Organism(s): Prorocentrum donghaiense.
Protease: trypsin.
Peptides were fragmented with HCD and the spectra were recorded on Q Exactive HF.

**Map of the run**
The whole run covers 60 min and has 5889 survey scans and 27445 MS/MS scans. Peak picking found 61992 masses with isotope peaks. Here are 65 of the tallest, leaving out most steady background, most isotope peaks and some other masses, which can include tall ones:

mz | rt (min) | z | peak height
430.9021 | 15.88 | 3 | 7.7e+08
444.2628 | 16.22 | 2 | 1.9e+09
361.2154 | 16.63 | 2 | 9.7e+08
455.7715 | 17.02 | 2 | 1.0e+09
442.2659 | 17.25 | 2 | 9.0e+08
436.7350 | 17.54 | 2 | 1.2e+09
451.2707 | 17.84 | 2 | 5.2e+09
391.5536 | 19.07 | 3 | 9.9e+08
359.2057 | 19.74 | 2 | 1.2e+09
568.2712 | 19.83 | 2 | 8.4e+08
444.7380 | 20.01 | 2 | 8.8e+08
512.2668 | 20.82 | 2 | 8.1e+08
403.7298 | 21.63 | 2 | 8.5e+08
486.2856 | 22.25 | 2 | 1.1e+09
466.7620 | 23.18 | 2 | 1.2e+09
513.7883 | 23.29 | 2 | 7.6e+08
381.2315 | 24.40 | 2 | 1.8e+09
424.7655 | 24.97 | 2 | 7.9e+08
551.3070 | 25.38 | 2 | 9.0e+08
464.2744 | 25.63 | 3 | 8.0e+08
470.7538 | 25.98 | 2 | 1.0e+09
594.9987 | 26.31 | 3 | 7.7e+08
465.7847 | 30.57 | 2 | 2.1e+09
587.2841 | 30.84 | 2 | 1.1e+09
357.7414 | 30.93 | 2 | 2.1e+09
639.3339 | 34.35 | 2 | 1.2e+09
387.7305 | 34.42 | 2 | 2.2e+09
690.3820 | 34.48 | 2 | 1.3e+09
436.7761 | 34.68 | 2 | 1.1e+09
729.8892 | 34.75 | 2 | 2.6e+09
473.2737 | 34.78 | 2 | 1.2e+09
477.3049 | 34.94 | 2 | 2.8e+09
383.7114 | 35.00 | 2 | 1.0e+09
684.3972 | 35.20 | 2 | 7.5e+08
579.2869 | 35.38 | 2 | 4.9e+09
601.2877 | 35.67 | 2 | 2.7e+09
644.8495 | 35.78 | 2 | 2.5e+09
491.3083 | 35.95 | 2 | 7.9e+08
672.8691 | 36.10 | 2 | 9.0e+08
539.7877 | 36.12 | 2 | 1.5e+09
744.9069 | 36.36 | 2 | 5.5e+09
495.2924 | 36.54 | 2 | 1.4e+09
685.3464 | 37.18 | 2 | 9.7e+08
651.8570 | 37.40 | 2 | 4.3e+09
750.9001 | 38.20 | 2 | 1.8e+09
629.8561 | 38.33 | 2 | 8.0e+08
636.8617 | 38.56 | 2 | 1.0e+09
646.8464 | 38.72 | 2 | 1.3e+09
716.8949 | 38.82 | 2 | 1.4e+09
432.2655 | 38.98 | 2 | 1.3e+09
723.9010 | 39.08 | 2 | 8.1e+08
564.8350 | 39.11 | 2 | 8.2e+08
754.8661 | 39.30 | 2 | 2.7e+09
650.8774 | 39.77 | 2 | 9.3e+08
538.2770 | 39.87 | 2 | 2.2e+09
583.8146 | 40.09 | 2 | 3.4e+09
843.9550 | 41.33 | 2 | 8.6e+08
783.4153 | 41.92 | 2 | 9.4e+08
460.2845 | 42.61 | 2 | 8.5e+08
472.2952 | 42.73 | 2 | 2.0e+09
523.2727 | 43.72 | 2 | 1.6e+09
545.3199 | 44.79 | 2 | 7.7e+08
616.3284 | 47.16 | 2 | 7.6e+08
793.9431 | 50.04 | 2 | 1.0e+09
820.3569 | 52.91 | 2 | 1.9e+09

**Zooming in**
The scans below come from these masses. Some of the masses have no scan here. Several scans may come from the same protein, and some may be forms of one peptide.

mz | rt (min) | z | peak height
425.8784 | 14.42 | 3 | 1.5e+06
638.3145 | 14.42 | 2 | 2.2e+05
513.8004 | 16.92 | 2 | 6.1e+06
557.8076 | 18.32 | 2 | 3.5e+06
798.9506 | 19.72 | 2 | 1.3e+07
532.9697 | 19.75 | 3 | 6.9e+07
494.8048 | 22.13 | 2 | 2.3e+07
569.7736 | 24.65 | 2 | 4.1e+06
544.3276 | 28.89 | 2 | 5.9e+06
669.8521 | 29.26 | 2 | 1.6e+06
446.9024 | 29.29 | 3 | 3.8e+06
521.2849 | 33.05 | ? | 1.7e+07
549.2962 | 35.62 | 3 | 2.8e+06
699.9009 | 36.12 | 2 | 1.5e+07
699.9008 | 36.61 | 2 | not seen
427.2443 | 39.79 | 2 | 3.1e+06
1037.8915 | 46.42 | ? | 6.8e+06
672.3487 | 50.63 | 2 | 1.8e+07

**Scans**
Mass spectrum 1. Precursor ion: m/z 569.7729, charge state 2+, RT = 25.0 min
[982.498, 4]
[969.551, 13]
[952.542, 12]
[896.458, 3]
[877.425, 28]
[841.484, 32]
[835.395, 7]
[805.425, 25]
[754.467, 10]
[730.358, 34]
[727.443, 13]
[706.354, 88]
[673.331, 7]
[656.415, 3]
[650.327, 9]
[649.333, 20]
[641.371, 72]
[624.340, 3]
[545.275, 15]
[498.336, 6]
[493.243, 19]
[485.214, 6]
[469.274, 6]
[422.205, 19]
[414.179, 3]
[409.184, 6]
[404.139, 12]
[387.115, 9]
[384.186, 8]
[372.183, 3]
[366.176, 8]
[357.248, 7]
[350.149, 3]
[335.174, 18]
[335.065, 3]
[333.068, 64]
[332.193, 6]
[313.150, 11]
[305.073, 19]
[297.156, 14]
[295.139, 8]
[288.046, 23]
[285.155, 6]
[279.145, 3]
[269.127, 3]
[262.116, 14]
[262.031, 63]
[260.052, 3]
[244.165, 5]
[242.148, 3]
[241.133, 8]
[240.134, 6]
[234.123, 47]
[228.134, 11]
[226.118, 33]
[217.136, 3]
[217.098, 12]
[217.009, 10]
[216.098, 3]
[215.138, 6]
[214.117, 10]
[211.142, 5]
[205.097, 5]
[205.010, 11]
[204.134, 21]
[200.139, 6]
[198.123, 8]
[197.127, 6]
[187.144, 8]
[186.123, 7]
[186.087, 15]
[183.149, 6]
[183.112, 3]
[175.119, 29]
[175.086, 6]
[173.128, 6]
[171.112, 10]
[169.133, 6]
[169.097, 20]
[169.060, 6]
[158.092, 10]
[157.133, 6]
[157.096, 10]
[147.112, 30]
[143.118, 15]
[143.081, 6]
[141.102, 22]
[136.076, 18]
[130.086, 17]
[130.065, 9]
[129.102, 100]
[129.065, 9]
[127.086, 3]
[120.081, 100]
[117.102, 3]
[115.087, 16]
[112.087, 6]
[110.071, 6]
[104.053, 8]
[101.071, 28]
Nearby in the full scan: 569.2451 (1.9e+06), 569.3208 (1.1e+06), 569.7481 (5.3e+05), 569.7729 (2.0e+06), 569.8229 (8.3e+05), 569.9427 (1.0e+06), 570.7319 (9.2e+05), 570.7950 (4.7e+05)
Peak assignments: 175.12 y1, 545.28 y5, 673.33 y6, 730.36 y7, 877.43 y8, 262.12 b2, 409.18 b3, 158.09 y1-NH3, 234.12 a2, 101.07 imm(Q), 112.09 imm(R-NH3), 120.08 imm(F)
ID: NFFGQGGQQR (secure, 98%)
Source protein: Selenoprotein O (PCOR1329_LOCUS45659, A0ABN9U719, Prorocentrum cordatum)

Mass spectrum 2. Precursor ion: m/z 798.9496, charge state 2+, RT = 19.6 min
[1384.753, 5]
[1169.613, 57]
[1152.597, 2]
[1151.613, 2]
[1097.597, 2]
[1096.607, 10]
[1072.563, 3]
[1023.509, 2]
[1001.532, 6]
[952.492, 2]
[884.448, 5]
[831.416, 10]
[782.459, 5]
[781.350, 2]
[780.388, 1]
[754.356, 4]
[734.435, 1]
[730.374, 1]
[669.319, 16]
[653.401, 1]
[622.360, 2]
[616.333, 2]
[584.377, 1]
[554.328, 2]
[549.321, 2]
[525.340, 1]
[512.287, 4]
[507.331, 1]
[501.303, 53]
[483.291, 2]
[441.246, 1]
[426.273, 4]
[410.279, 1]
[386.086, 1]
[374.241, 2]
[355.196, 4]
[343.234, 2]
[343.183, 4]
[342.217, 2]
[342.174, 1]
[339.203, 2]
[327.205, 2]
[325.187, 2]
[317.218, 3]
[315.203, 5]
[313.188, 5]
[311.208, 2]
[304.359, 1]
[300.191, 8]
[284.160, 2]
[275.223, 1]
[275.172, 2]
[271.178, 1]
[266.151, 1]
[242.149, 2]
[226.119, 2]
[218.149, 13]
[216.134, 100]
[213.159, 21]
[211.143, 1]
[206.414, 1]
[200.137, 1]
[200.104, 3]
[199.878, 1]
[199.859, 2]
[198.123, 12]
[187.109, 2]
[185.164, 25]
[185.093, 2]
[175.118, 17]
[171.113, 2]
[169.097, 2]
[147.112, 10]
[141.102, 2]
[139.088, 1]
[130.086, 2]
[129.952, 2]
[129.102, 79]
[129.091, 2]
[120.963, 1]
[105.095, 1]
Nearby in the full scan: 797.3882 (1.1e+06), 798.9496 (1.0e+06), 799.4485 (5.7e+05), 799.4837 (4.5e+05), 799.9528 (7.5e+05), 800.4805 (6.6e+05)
Peak assignments: 147.11 y1, 218.15 y2, 317.22 y3, 501.30 y5, 616.33 y6, 730.37 y7, 831.42 y8, 1001.53 y10, 1072.56 y11, 1169.61 y12, 1384.75 y14, 213.16 b2, 300.19 b3, 525.34 b5, 653.40 b7, 1096.61 b11, 129.10 y1-H2O, 130.09 y1-NH3, 200.14 y2-H2O, 483.29 y5-H2O, 1151.61 y12-H2O, 1152.60 y12-NH3, 410.28 b4-H2O, 507.33 b5-H2O, 185.16 a2, 141.10 internal PA-CO, 169.10 internal PA, 171.11 internal GI, 185.09 internal PS, 187.11 internal VS, 198.12 internal SK-H2O, 216.13 internal SK, 226.12 internal PAG, 242.15 internal AGI, 266.15 internal PSV-H2O, 284.16 internal PSV, 313.19 internal SKP, 315.20 internal VSK, 339.20 internal PAGI, 355.20 internal PSVA
ID: IVSKPAGITNDPSVAK (secure, 99%)
Source protein: Opine dehydrogenase domain-containing protein (PCOR1329_LOCUS60949, A0ABN9VVY6, Prorocentrum cordatum)

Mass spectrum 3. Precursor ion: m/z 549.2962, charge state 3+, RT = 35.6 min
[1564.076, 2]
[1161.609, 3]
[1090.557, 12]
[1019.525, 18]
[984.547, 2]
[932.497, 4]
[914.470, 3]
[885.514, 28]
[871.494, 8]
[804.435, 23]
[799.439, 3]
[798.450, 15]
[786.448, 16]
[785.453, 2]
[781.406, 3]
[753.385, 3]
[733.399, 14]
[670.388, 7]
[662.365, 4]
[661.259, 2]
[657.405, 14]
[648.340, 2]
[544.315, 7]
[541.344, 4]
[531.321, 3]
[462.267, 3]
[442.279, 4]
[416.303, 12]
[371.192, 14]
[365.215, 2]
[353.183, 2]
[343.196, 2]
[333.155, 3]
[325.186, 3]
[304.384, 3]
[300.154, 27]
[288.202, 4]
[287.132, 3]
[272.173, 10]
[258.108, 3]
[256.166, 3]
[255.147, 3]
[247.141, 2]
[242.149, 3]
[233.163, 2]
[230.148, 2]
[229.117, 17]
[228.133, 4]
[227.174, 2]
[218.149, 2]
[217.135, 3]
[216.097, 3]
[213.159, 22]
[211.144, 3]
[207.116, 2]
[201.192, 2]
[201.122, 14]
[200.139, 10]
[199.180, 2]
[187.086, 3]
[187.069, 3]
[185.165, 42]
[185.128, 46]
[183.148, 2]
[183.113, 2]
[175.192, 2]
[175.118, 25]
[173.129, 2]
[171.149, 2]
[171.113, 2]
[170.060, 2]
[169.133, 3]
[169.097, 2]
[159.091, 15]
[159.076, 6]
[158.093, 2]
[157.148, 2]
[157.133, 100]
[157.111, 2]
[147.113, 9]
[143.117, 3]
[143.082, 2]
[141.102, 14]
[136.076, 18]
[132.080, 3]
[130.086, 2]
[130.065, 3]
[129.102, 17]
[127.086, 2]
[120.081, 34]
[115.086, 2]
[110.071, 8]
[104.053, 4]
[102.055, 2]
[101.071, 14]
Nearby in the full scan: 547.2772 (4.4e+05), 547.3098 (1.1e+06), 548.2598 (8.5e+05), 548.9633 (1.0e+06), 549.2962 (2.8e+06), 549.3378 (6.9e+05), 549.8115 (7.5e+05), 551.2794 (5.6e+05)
Peak assignments: 175.12 y1, 288.20 y2, 416.30 y3, 531.32 y4, 662.37 y5, 733.40 y6, 804.44 y7, 932.50 y8, 1019.53 y9, 171.11 b2, 242.15 b3, 158.09 y1-NH3, 200.14 y3-NH3 2+, 143.12 a2, 101.07 imm(Q), 104.05 imm(M)
ID: GLANVATSQAAMDKLR (secure, 99%)
Source protein: Uncharacterized protein (PCOR1329_LOCUS35755, A0ABN9T626, Prorocentrum cordatum)

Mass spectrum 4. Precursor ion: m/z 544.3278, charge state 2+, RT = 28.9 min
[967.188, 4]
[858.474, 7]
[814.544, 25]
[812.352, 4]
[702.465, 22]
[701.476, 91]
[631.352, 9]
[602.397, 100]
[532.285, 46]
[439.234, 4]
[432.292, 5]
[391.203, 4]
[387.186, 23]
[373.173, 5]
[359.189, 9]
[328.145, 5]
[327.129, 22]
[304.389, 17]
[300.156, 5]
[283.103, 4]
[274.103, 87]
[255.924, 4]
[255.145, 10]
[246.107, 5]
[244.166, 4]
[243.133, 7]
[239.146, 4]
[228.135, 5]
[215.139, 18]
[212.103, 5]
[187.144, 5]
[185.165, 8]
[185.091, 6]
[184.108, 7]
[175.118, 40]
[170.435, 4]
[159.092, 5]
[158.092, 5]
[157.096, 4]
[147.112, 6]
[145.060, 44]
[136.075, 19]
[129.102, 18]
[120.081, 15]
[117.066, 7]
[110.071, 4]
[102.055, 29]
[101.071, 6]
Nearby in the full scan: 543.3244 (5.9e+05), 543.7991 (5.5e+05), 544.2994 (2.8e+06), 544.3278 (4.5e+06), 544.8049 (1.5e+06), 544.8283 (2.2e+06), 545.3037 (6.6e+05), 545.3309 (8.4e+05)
Peak assignments: none made
ID: none found

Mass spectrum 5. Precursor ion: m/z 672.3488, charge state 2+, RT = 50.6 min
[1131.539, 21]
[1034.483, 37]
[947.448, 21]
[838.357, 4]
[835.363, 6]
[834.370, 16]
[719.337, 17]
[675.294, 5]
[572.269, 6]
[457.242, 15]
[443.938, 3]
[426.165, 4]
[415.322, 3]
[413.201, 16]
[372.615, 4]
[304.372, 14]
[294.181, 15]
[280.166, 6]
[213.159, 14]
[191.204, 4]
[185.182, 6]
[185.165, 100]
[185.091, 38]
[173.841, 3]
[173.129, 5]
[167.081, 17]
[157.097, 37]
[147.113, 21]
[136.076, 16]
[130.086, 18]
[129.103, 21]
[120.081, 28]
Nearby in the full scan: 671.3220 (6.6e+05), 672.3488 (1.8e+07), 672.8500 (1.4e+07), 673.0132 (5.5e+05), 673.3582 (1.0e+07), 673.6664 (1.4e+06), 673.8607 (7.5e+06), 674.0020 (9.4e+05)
Peak assignments: 147.11 y1, 294.18 y2, 457.24 y3, 572.27 y4, 719.34 y5, 834.37 y6, 947.45 y7, 1034.48 y8, 1131.54 y9, 213.16 b2, 129.10 y1-H2O, 130.09 y1-NH3, 185.17 a2, 157.10 internal PS-CO, 167.08 internal PS-H2O, 185.09 internal PS, 413.20 internal PSLD, 426.17 internal FDY, 675.29 internal PSLDFD, 120.08 imm(F), 136.08 imm(Y)
ID: VIPSLDFDYFK (secure, 99%)
Source protein: Peptidase M16C associated domain-containing protein (PCOR1329_LOCUS52407, A0ABN9UWP6, Prorocentrum cordatum)

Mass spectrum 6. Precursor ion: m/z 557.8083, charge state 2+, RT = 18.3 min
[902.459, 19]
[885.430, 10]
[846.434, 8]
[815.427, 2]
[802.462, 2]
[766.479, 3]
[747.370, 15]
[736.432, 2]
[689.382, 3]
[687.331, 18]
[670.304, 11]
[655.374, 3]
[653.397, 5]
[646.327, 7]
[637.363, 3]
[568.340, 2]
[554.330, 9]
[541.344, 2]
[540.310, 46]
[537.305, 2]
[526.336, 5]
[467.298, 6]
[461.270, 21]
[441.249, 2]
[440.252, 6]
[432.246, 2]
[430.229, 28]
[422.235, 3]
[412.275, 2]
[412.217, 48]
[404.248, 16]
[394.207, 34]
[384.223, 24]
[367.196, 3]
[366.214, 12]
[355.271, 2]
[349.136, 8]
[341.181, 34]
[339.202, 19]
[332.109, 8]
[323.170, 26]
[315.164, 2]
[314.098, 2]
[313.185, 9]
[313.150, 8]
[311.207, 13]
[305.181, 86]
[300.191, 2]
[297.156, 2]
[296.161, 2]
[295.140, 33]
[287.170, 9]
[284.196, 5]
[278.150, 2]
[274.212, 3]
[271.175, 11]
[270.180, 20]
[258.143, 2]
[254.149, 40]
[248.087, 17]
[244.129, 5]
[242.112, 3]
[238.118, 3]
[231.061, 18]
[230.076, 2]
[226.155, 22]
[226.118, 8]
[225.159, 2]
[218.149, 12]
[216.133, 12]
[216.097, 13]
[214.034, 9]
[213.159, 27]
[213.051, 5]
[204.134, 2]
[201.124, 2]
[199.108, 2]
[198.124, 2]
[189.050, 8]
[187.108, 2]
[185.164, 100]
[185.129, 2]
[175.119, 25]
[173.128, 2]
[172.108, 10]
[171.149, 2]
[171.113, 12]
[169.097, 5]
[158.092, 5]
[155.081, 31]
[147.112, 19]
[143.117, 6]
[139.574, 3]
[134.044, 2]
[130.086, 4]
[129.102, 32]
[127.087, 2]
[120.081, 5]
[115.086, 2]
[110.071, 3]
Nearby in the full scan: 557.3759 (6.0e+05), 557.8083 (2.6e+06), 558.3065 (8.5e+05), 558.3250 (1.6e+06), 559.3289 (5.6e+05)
Against scan 2, this peptide measures about 482.28 Da lighter. Recurring here: scan 2's b2, b3 and b7. Moved by the same mass: that scan's y7 to 248.09 (y2 here), y8 to 349.14 (y3 here), y12 to 687.33 (y7 here), y14 to 902.46 (y9 here).
Peak assignments: 134.04 y1, 248.09 y2, 349.14 y3, 687.33 y7, 815.43 y8, 902.46 y9, 213.16 b2, 300.19 b3, 653.40 b7, 766.48 b8, 230.08 y2-H2O, 231.06 y2-NH3, 332.11 y3-NH3, 670.30 y7-NH3, 885.43 y9-NH3, 185.16 a2, 226.12 internal PAG, 313.19 internal SKP, 339.20 internal PAGI, 384.22 internal SKPA, 440.25 internal PAGIT
ID: IVSKPAGITND (secure, 99%)
Source protein: Opine dehydrogenase domain-containing protein (PCOR1329_LOCUS60949, A0ABN9VVY6, Prorocentrum cordatum)

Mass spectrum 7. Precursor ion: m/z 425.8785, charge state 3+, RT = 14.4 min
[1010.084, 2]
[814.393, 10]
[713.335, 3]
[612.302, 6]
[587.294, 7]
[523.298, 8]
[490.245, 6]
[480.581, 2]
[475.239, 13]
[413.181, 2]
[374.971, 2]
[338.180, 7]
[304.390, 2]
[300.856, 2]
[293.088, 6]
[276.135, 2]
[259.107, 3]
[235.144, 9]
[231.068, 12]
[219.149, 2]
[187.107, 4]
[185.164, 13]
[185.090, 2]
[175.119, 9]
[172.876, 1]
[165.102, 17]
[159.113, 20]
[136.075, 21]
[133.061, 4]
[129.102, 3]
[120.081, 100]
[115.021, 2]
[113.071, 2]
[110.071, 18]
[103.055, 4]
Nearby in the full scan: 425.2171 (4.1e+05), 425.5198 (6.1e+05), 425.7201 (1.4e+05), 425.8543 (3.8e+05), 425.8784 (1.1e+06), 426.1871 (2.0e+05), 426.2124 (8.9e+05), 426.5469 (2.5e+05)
Peak assignments: 175.12 y1, 338.18 y2, 475.24 y3, 612.30 y4, 713.34 y5, 814.39 y6, 276.14 b2, 259.11 b2-NH3, 159.11 internal SV-CO, 187.11 internal SV, 110.07 imm(H), 120.08 imm(F), 136.08 imm(Y)
ID: FQSVTTHHYR (secure, 99%)
Source protein: Uncharacterized protein (PCOR1329_LOCUS50035, A0ABN9UPM2, Prorocentrum cordatum)

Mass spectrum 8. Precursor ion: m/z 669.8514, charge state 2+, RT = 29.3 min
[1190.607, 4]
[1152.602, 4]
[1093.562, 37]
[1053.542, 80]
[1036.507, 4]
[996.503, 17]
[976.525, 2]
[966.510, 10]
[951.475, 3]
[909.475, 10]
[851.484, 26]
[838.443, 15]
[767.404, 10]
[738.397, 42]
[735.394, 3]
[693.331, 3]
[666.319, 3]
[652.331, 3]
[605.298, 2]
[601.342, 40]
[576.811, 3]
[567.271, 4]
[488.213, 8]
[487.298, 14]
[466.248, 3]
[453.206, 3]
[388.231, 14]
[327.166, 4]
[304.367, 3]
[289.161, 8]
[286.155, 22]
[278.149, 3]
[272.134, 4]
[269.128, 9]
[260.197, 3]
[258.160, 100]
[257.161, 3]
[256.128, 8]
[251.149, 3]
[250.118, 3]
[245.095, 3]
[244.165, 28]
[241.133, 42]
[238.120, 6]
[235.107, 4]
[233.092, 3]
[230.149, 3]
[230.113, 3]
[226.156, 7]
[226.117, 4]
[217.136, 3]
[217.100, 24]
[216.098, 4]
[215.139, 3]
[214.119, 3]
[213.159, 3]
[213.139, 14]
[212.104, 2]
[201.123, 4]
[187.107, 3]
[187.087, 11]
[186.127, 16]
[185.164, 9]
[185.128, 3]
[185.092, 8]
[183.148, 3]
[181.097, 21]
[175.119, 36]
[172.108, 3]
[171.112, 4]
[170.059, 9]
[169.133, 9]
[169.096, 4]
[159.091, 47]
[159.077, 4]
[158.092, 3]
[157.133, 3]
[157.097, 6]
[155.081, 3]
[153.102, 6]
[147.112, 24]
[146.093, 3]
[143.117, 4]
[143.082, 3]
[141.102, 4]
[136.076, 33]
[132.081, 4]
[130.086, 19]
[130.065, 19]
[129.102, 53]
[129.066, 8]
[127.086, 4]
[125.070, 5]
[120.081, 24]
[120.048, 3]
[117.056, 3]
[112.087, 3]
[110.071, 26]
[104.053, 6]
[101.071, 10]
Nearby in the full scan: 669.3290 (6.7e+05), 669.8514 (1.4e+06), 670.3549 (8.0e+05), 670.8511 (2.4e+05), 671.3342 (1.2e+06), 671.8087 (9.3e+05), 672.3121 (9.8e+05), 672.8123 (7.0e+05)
Peak assignments: 175.12 y1, 289.16 y2, 388.23 y3, 487.30 y4, 601.34 y5, 738.40 y6, 851.48 y7, 966.51 y8, 1053.54 y9, 1152.60 y10, 576.81 y10 2+, 286.16 b2, 488.21 b4, 951.48 b8, 158.09 y1-NH3, 272.13 y2-NH3, 1036.51 y9-NH3, 258.16 a2, 169.10 internal VS-H2O, 187.11 internal VS, 214.12 internal NV, 251.15 internal LH, 453.21 internal SDLH, 110.07 imm(H), 112.09 imm(R-NH3), 159.09 imm(W)
ID: WVSDLHNVVNR (secure, 99%)
Source protein: Sulfhydryl oxidase (PCOR1329_LOCUS31513, A0ABN9SQ08, Prorocentrum cordatum)

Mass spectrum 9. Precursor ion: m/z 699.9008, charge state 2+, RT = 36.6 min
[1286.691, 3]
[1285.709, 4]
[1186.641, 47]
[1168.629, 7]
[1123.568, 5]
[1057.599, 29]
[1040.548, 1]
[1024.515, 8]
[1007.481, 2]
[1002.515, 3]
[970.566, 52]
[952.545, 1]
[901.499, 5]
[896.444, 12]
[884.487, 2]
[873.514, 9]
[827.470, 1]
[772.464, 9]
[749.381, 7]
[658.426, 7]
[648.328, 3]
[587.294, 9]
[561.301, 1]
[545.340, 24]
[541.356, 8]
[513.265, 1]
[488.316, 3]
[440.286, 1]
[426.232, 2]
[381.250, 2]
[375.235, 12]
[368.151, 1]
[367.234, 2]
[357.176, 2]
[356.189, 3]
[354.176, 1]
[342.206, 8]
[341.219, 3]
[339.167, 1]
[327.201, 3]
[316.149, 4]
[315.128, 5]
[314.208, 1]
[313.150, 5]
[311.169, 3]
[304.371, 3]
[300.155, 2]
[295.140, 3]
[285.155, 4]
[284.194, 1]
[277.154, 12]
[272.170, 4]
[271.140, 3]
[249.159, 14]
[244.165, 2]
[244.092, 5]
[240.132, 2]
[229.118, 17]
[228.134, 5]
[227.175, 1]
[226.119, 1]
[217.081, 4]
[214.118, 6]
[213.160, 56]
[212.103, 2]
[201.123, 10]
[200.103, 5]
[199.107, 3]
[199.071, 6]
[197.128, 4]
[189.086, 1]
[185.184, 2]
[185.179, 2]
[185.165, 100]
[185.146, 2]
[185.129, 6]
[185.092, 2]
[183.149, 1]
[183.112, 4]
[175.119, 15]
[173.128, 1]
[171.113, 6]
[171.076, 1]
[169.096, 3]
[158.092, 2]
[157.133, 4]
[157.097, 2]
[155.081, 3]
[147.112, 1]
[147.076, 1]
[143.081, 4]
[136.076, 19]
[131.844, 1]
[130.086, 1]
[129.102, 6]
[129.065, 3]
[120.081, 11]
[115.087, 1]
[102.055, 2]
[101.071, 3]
Peak assignments: 175.12 y1, 375.24 y3, 488.32 y4, 545.34 y5, 658.43 y6, 772.46 y7, 873.51 y8, 970.57 y9, 1057.60 y10, 1186.64 y11, 1285.71 y12, 213.16 b2, 342.21 b3, 158.09 y1-NH3, 1168.63 y11-H2O, 185.17 a2, 314.21 a3, 157.10 internal SP-CO, 171.11 internal LG, 173.13 internal IS-CO, 183.11 internal IS-H2O, 185.09 internal SP, 189.09 internal ES-CO, 199.07 internal ES-H2O, 199.11 internal PT, 201.12 internal IS, 217.08 internal ES, 228.13 internal NL, 229.12 internal VE, 285.16 internal NLG, 295.14 internal PTN-H2O, 313.15 internal PTN, 316.15 internal VES, 426.23 internal PTNL, 102.06 imm(E)
ID: IVESPTNLGISLR (secure, 99%)
Source protein: Opine dehydrogenase domain-containing protein (PCOR1329_LOCUS60949, A0ABN9VVY6, Prorocentrum cordatum)

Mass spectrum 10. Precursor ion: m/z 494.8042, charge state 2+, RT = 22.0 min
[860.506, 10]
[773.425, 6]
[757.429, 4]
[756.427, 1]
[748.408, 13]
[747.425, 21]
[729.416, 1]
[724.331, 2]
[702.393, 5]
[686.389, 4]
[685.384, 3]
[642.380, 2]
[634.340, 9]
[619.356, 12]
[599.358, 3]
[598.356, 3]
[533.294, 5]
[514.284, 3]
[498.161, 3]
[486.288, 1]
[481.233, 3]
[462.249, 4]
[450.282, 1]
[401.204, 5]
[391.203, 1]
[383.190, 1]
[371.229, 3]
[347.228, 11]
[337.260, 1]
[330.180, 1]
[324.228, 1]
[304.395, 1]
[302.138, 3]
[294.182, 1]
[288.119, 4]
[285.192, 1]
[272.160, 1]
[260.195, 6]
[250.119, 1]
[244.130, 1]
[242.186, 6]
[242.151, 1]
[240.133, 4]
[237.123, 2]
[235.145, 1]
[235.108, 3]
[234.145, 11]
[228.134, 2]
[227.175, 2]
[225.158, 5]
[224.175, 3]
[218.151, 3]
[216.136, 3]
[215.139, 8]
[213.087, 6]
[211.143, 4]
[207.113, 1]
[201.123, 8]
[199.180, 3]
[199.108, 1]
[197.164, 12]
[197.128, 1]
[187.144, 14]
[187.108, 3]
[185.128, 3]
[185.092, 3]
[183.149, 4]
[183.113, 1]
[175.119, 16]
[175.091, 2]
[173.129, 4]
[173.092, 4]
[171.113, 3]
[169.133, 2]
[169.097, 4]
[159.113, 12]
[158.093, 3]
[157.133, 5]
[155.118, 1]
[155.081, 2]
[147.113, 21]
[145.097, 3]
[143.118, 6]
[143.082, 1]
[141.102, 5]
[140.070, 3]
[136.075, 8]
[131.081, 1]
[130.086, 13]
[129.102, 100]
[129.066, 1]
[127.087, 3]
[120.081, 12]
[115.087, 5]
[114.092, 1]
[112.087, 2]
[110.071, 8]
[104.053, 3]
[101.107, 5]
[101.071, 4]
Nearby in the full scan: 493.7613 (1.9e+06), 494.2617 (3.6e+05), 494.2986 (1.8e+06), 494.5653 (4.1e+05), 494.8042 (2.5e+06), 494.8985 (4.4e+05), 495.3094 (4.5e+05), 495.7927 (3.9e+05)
Peak assignments: 147.11 y1, 234.15 y2, 347.23 y3, 533.29 y5, 634.34 y6, 747.43 y7, 860.51 y8, 242.19 b2, 642.38 b6, 129.10 y1-H2O, 130.09 y1-NH3, 216.14 y2-H2O, 729.42 y7-H2O, 224.18 b2-H2O, 225.16 b2-NH3, 337.26 b3-H2O, 101.11 a1, 486.29 parent-NH3 2+, 288.12 internal TAD, 401.20 internal LTAD
ID: KLLTADLSK (secure, 99%)
Source protein: Protein kinase domain-containing protein (PCOR1329_LOCUS12676, A0ABN9QKW6, Prorocentrum cordatum)

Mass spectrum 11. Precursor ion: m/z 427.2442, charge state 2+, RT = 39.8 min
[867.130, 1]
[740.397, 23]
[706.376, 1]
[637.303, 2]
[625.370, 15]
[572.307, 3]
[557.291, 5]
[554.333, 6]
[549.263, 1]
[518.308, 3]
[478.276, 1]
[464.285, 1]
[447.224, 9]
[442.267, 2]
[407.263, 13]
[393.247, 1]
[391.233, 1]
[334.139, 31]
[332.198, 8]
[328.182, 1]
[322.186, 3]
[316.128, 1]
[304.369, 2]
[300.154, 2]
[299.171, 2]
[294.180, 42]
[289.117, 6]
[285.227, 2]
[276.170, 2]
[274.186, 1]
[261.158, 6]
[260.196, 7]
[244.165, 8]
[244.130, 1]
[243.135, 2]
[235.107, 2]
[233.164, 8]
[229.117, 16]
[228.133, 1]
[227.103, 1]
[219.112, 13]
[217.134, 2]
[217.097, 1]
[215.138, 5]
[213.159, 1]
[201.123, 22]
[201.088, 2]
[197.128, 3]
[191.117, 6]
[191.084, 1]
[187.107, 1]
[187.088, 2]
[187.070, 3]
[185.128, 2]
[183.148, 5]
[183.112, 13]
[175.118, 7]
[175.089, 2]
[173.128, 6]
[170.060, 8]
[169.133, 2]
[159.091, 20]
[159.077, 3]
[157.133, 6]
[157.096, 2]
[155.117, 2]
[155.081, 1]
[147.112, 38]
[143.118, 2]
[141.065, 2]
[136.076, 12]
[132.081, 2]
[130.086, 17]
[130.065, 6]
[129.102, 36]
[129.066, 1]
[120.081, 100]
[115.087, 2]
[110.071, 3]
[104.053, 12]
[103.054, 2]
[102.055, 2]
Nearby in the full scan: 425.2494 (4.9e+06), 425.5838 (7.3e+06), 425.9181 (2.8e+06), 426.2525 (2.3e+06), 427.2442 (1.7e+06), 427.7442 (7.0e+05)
Peak assignments: 147.11 y1, 294.18 y2, 407.26 y3, 554.33 y4, 625.37 y5, 740.40 y6, 229.12 b2, 300.15 b3, 447.22 b4, 129.10 y1-H2O, 130.09 y1-NH3, 276.17 y2-H2O, 201.12 a2, 159.08 internal DA-CO, 187.07 internal DA, 191.12 internal AF-CO, 219.11 internal AF, 233.16 internal FL-CO, 261.16 internal FL, 332.20 internal AFL, 334.14 internal DAF, 120.08 imm(F)
ID: IDAFLFK (secure, 99%)
Source protein: Peptidase S9 prolyl oligopeptidase catalytic domain-containing protein (PCOR1329_LOCUS79578, A0ABN9XT73, Prorocentrum cordatum)

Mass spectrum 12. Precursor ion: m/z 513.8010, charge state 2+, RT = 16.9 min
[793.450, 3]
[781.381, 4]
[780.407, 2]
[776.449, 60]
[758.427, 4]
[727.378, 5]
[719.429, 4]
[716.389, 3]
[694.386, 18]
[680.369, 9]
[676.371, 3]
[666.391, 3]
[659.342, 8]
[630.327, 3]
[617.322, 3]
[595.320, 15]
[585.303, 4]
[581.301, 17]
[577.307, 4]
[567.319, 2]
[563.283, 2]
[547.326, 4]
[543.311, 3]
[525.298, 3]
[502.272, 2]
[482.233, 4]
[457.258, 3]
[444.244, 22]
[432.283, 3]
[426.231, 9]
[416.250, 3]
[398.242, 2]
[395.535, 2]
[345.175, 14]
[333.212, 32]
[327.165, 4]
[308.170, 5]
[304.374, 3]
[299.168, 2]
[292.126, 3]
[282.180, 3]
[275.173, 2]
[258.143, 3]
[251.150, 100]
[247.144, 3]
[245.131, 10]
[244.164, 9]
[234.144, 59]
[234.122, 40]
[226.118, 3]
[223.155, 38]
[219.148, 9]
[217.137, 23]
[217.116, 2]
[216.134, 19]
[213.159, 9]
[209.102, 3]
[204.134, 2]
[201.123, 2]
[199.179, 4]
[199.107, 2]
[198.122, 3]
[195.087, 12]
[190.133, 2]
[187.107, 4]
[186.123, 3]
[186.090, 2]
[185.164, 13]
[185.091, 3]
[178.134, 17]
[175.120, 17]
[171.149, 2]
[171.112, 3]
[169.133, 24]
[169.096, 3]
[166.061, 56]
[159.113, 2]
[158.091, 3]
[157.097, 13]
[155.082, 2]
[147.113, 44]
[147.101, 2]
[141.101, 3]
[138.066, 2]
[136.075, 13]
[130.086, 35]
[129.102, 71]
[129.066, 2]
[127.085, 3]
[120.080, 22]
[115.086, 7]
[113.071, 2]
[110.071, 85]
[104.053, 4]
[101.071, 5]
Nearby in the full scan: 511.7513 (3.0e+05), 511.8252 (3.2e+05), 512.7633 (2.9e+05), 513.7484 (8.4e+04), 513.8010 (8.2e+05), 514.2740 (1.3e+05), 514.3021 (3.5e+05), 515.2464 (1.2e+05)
Peak assignments: 147.11 y1, 234.14 y2, 333.21 y3, 432.28 y4, 719.43 y7, 776.45 y8, 457.26 y9 2+, 251.15 b2, 308.17 b3, 482.23 b5, 595.32 b6, 694.39 b7, 793.45 b8, 129.10 y1-H2O, 130.09 y1-NH3, 216.13 y2-H2O, 217.12 y2-NH3, 577.31 b6-H2O, 676.37 b7-H2O, 223.16 a2, 666.39 a7, 159.11 internal VS-CO, 169.10 internal VS-H2O, 185.16 internal LV-CO, 187.11 internal VS, 195.09 internal HG, 201.12 internal SL, 213.16 internal LV, 345.18 internal GSSL, 110.07 imm(H)
ID: LHGSSLVVSK (secure, 99%)
Source protein: Peptidase M16C associated domain-containing protein (PCOR1329_LOCUS52407, A0ABN9UWP6, Prorocentrum cordatum)

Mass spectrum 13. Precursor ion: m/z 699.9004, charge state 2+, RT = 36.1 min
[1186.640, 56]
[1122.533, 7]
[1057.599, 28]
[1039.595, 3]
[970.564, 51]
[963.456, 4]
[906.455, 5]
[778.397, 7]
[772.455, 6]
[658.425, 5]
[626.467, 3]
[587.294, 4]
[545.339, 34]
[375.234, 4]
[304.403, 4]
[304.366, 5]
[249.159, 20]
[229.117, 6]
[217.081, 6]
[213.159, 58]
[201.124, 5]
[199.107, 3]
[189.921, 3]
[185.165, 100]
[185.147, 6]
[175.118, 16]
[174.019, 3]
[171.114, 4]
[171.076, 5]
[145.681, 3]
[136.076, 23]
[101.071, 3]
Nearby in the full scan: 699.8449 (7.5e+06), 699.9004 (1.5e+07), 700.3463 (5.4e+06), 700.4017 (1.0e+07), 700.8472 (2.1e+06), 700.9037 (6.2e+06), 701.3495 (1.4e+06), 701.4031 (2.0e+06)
The same precursor as scan 9. Shared peaks include that scan's b2, y1, y3, y5, y6, y9, y10 and y11.
Peak assignments: 175.12 y1, 375.23 y3, 545.34 y5, 658.43 y6, 970.56 y9, 1057.60 y10, 1186.64 y11, 213.16 b2, 1039.60 y10-H2O, 185.17 a2, 171.11 internal LG, 199.11 internal PT, 201.12 internal IS, 217.08 internal ES, 229.12 internal VE
ID: IVESPTNLGISLR (secure, 99%)
Source protein: Opine dehydrogenase domain-containing protein (PCOR1329_LOCUS60949, A0ABN9VVY6, Prorocentrum cordatum)

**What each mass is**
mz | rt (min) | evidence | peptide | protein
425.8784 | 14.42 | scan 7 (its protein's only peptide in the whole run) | FQSVTTHHYR | Uncharacterized protein (A0ABN9UPM2) (rests on one peptide)
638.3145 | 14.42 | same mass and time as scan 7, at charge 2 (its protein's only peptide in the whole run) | FQSVTTHHYR | Uncharacterized protein (A0ABN9UPM2) (rests on one peptide)
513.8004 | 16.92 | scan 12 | LHGSSLVVSK | Peptidase M16C associated domain-containing protein (A0ABN9UWP6)
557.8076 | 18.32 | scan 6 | IVSKPAGITND | Opine dehydrogenase domain-containing protein (A0ABN9VVY6)
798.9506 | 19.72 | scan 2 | IVSKPAGITNDPSVAK | Opine dehydrogenase domain-containing protein (A0ABN9VVY6)
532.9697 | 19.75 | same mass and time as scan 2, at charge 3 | IVSKPAGITNDPSVAK | Opine dehydrogenase domain-containing protein (A0ABN9VVY6)
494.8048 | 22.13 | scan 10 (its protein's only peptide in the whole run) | KLLTADLSK | Protein kinase domain-containing protein (A0ABN9QKW6) (rests on one peptide)
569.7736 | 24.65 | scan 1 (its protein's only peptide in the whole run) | NFFGQGGQQR | Selenoprotein O (A0ABN9U719) (rests on one peptide)
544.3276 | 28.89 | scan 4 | no label | -
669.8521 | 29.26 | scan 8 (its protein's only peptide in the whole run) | WVSDLHNVVNR | Sulfhydryl oxidase (A0ABN9SQ08) (rests on one peptide)
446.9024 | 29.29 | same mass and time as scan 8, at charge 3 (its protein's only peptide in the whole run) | WVSDLHNVVNR | Sulfhydryl oxidase (A0ABN9SQ08) (rests on one peptide)
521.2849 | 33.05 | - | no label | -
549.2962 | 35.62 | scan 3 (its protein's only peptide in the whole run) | GLANVATSQAAMDKLR | Uncharacterized protein (A0ABN9T626) (rests on one peptide)
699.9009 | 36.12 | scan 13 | IVESPTNLGISLR | Opine dehydrogenase domain-containing protein (A0ABN9VVY6)
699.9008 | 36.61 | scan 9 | IVESPTNLGISLR | Opine dehydrogenase domain-containing protein (A0ABN9VVY6)
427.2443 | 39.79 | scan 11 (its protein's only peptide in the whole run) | IDAFLFK | Peptidase S9 prolyl oligopeptidase catalytic domain-containing protein (A0ABN9XT73) (rests on one peptide)
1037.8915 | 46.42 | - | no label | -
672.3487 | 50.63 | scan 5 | VIPSLDFDYFK | Peptidase M16C associated domain-containing protein (A0ABN9UWP6)

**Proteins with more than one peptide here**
- Scans 2, 6, 9 and 13: 3 peptides of Opine dehydrogenase domain-containing protein (PCOR1329_LOCUS60949, A0ABN9VVY6, Prorocentrum cordatum). These scans cover residues 65-80 and 192-204 of its 418 residues.
- Scans 5 and 12: 2 peptides of Peptidase M16C associated domain-containing protein (PCOR1329_LOCUS52407, A0ABN9UWP6, Prorocentrum cordatum). These scans cover residues 165-175 and 776-785 of its 945 residues.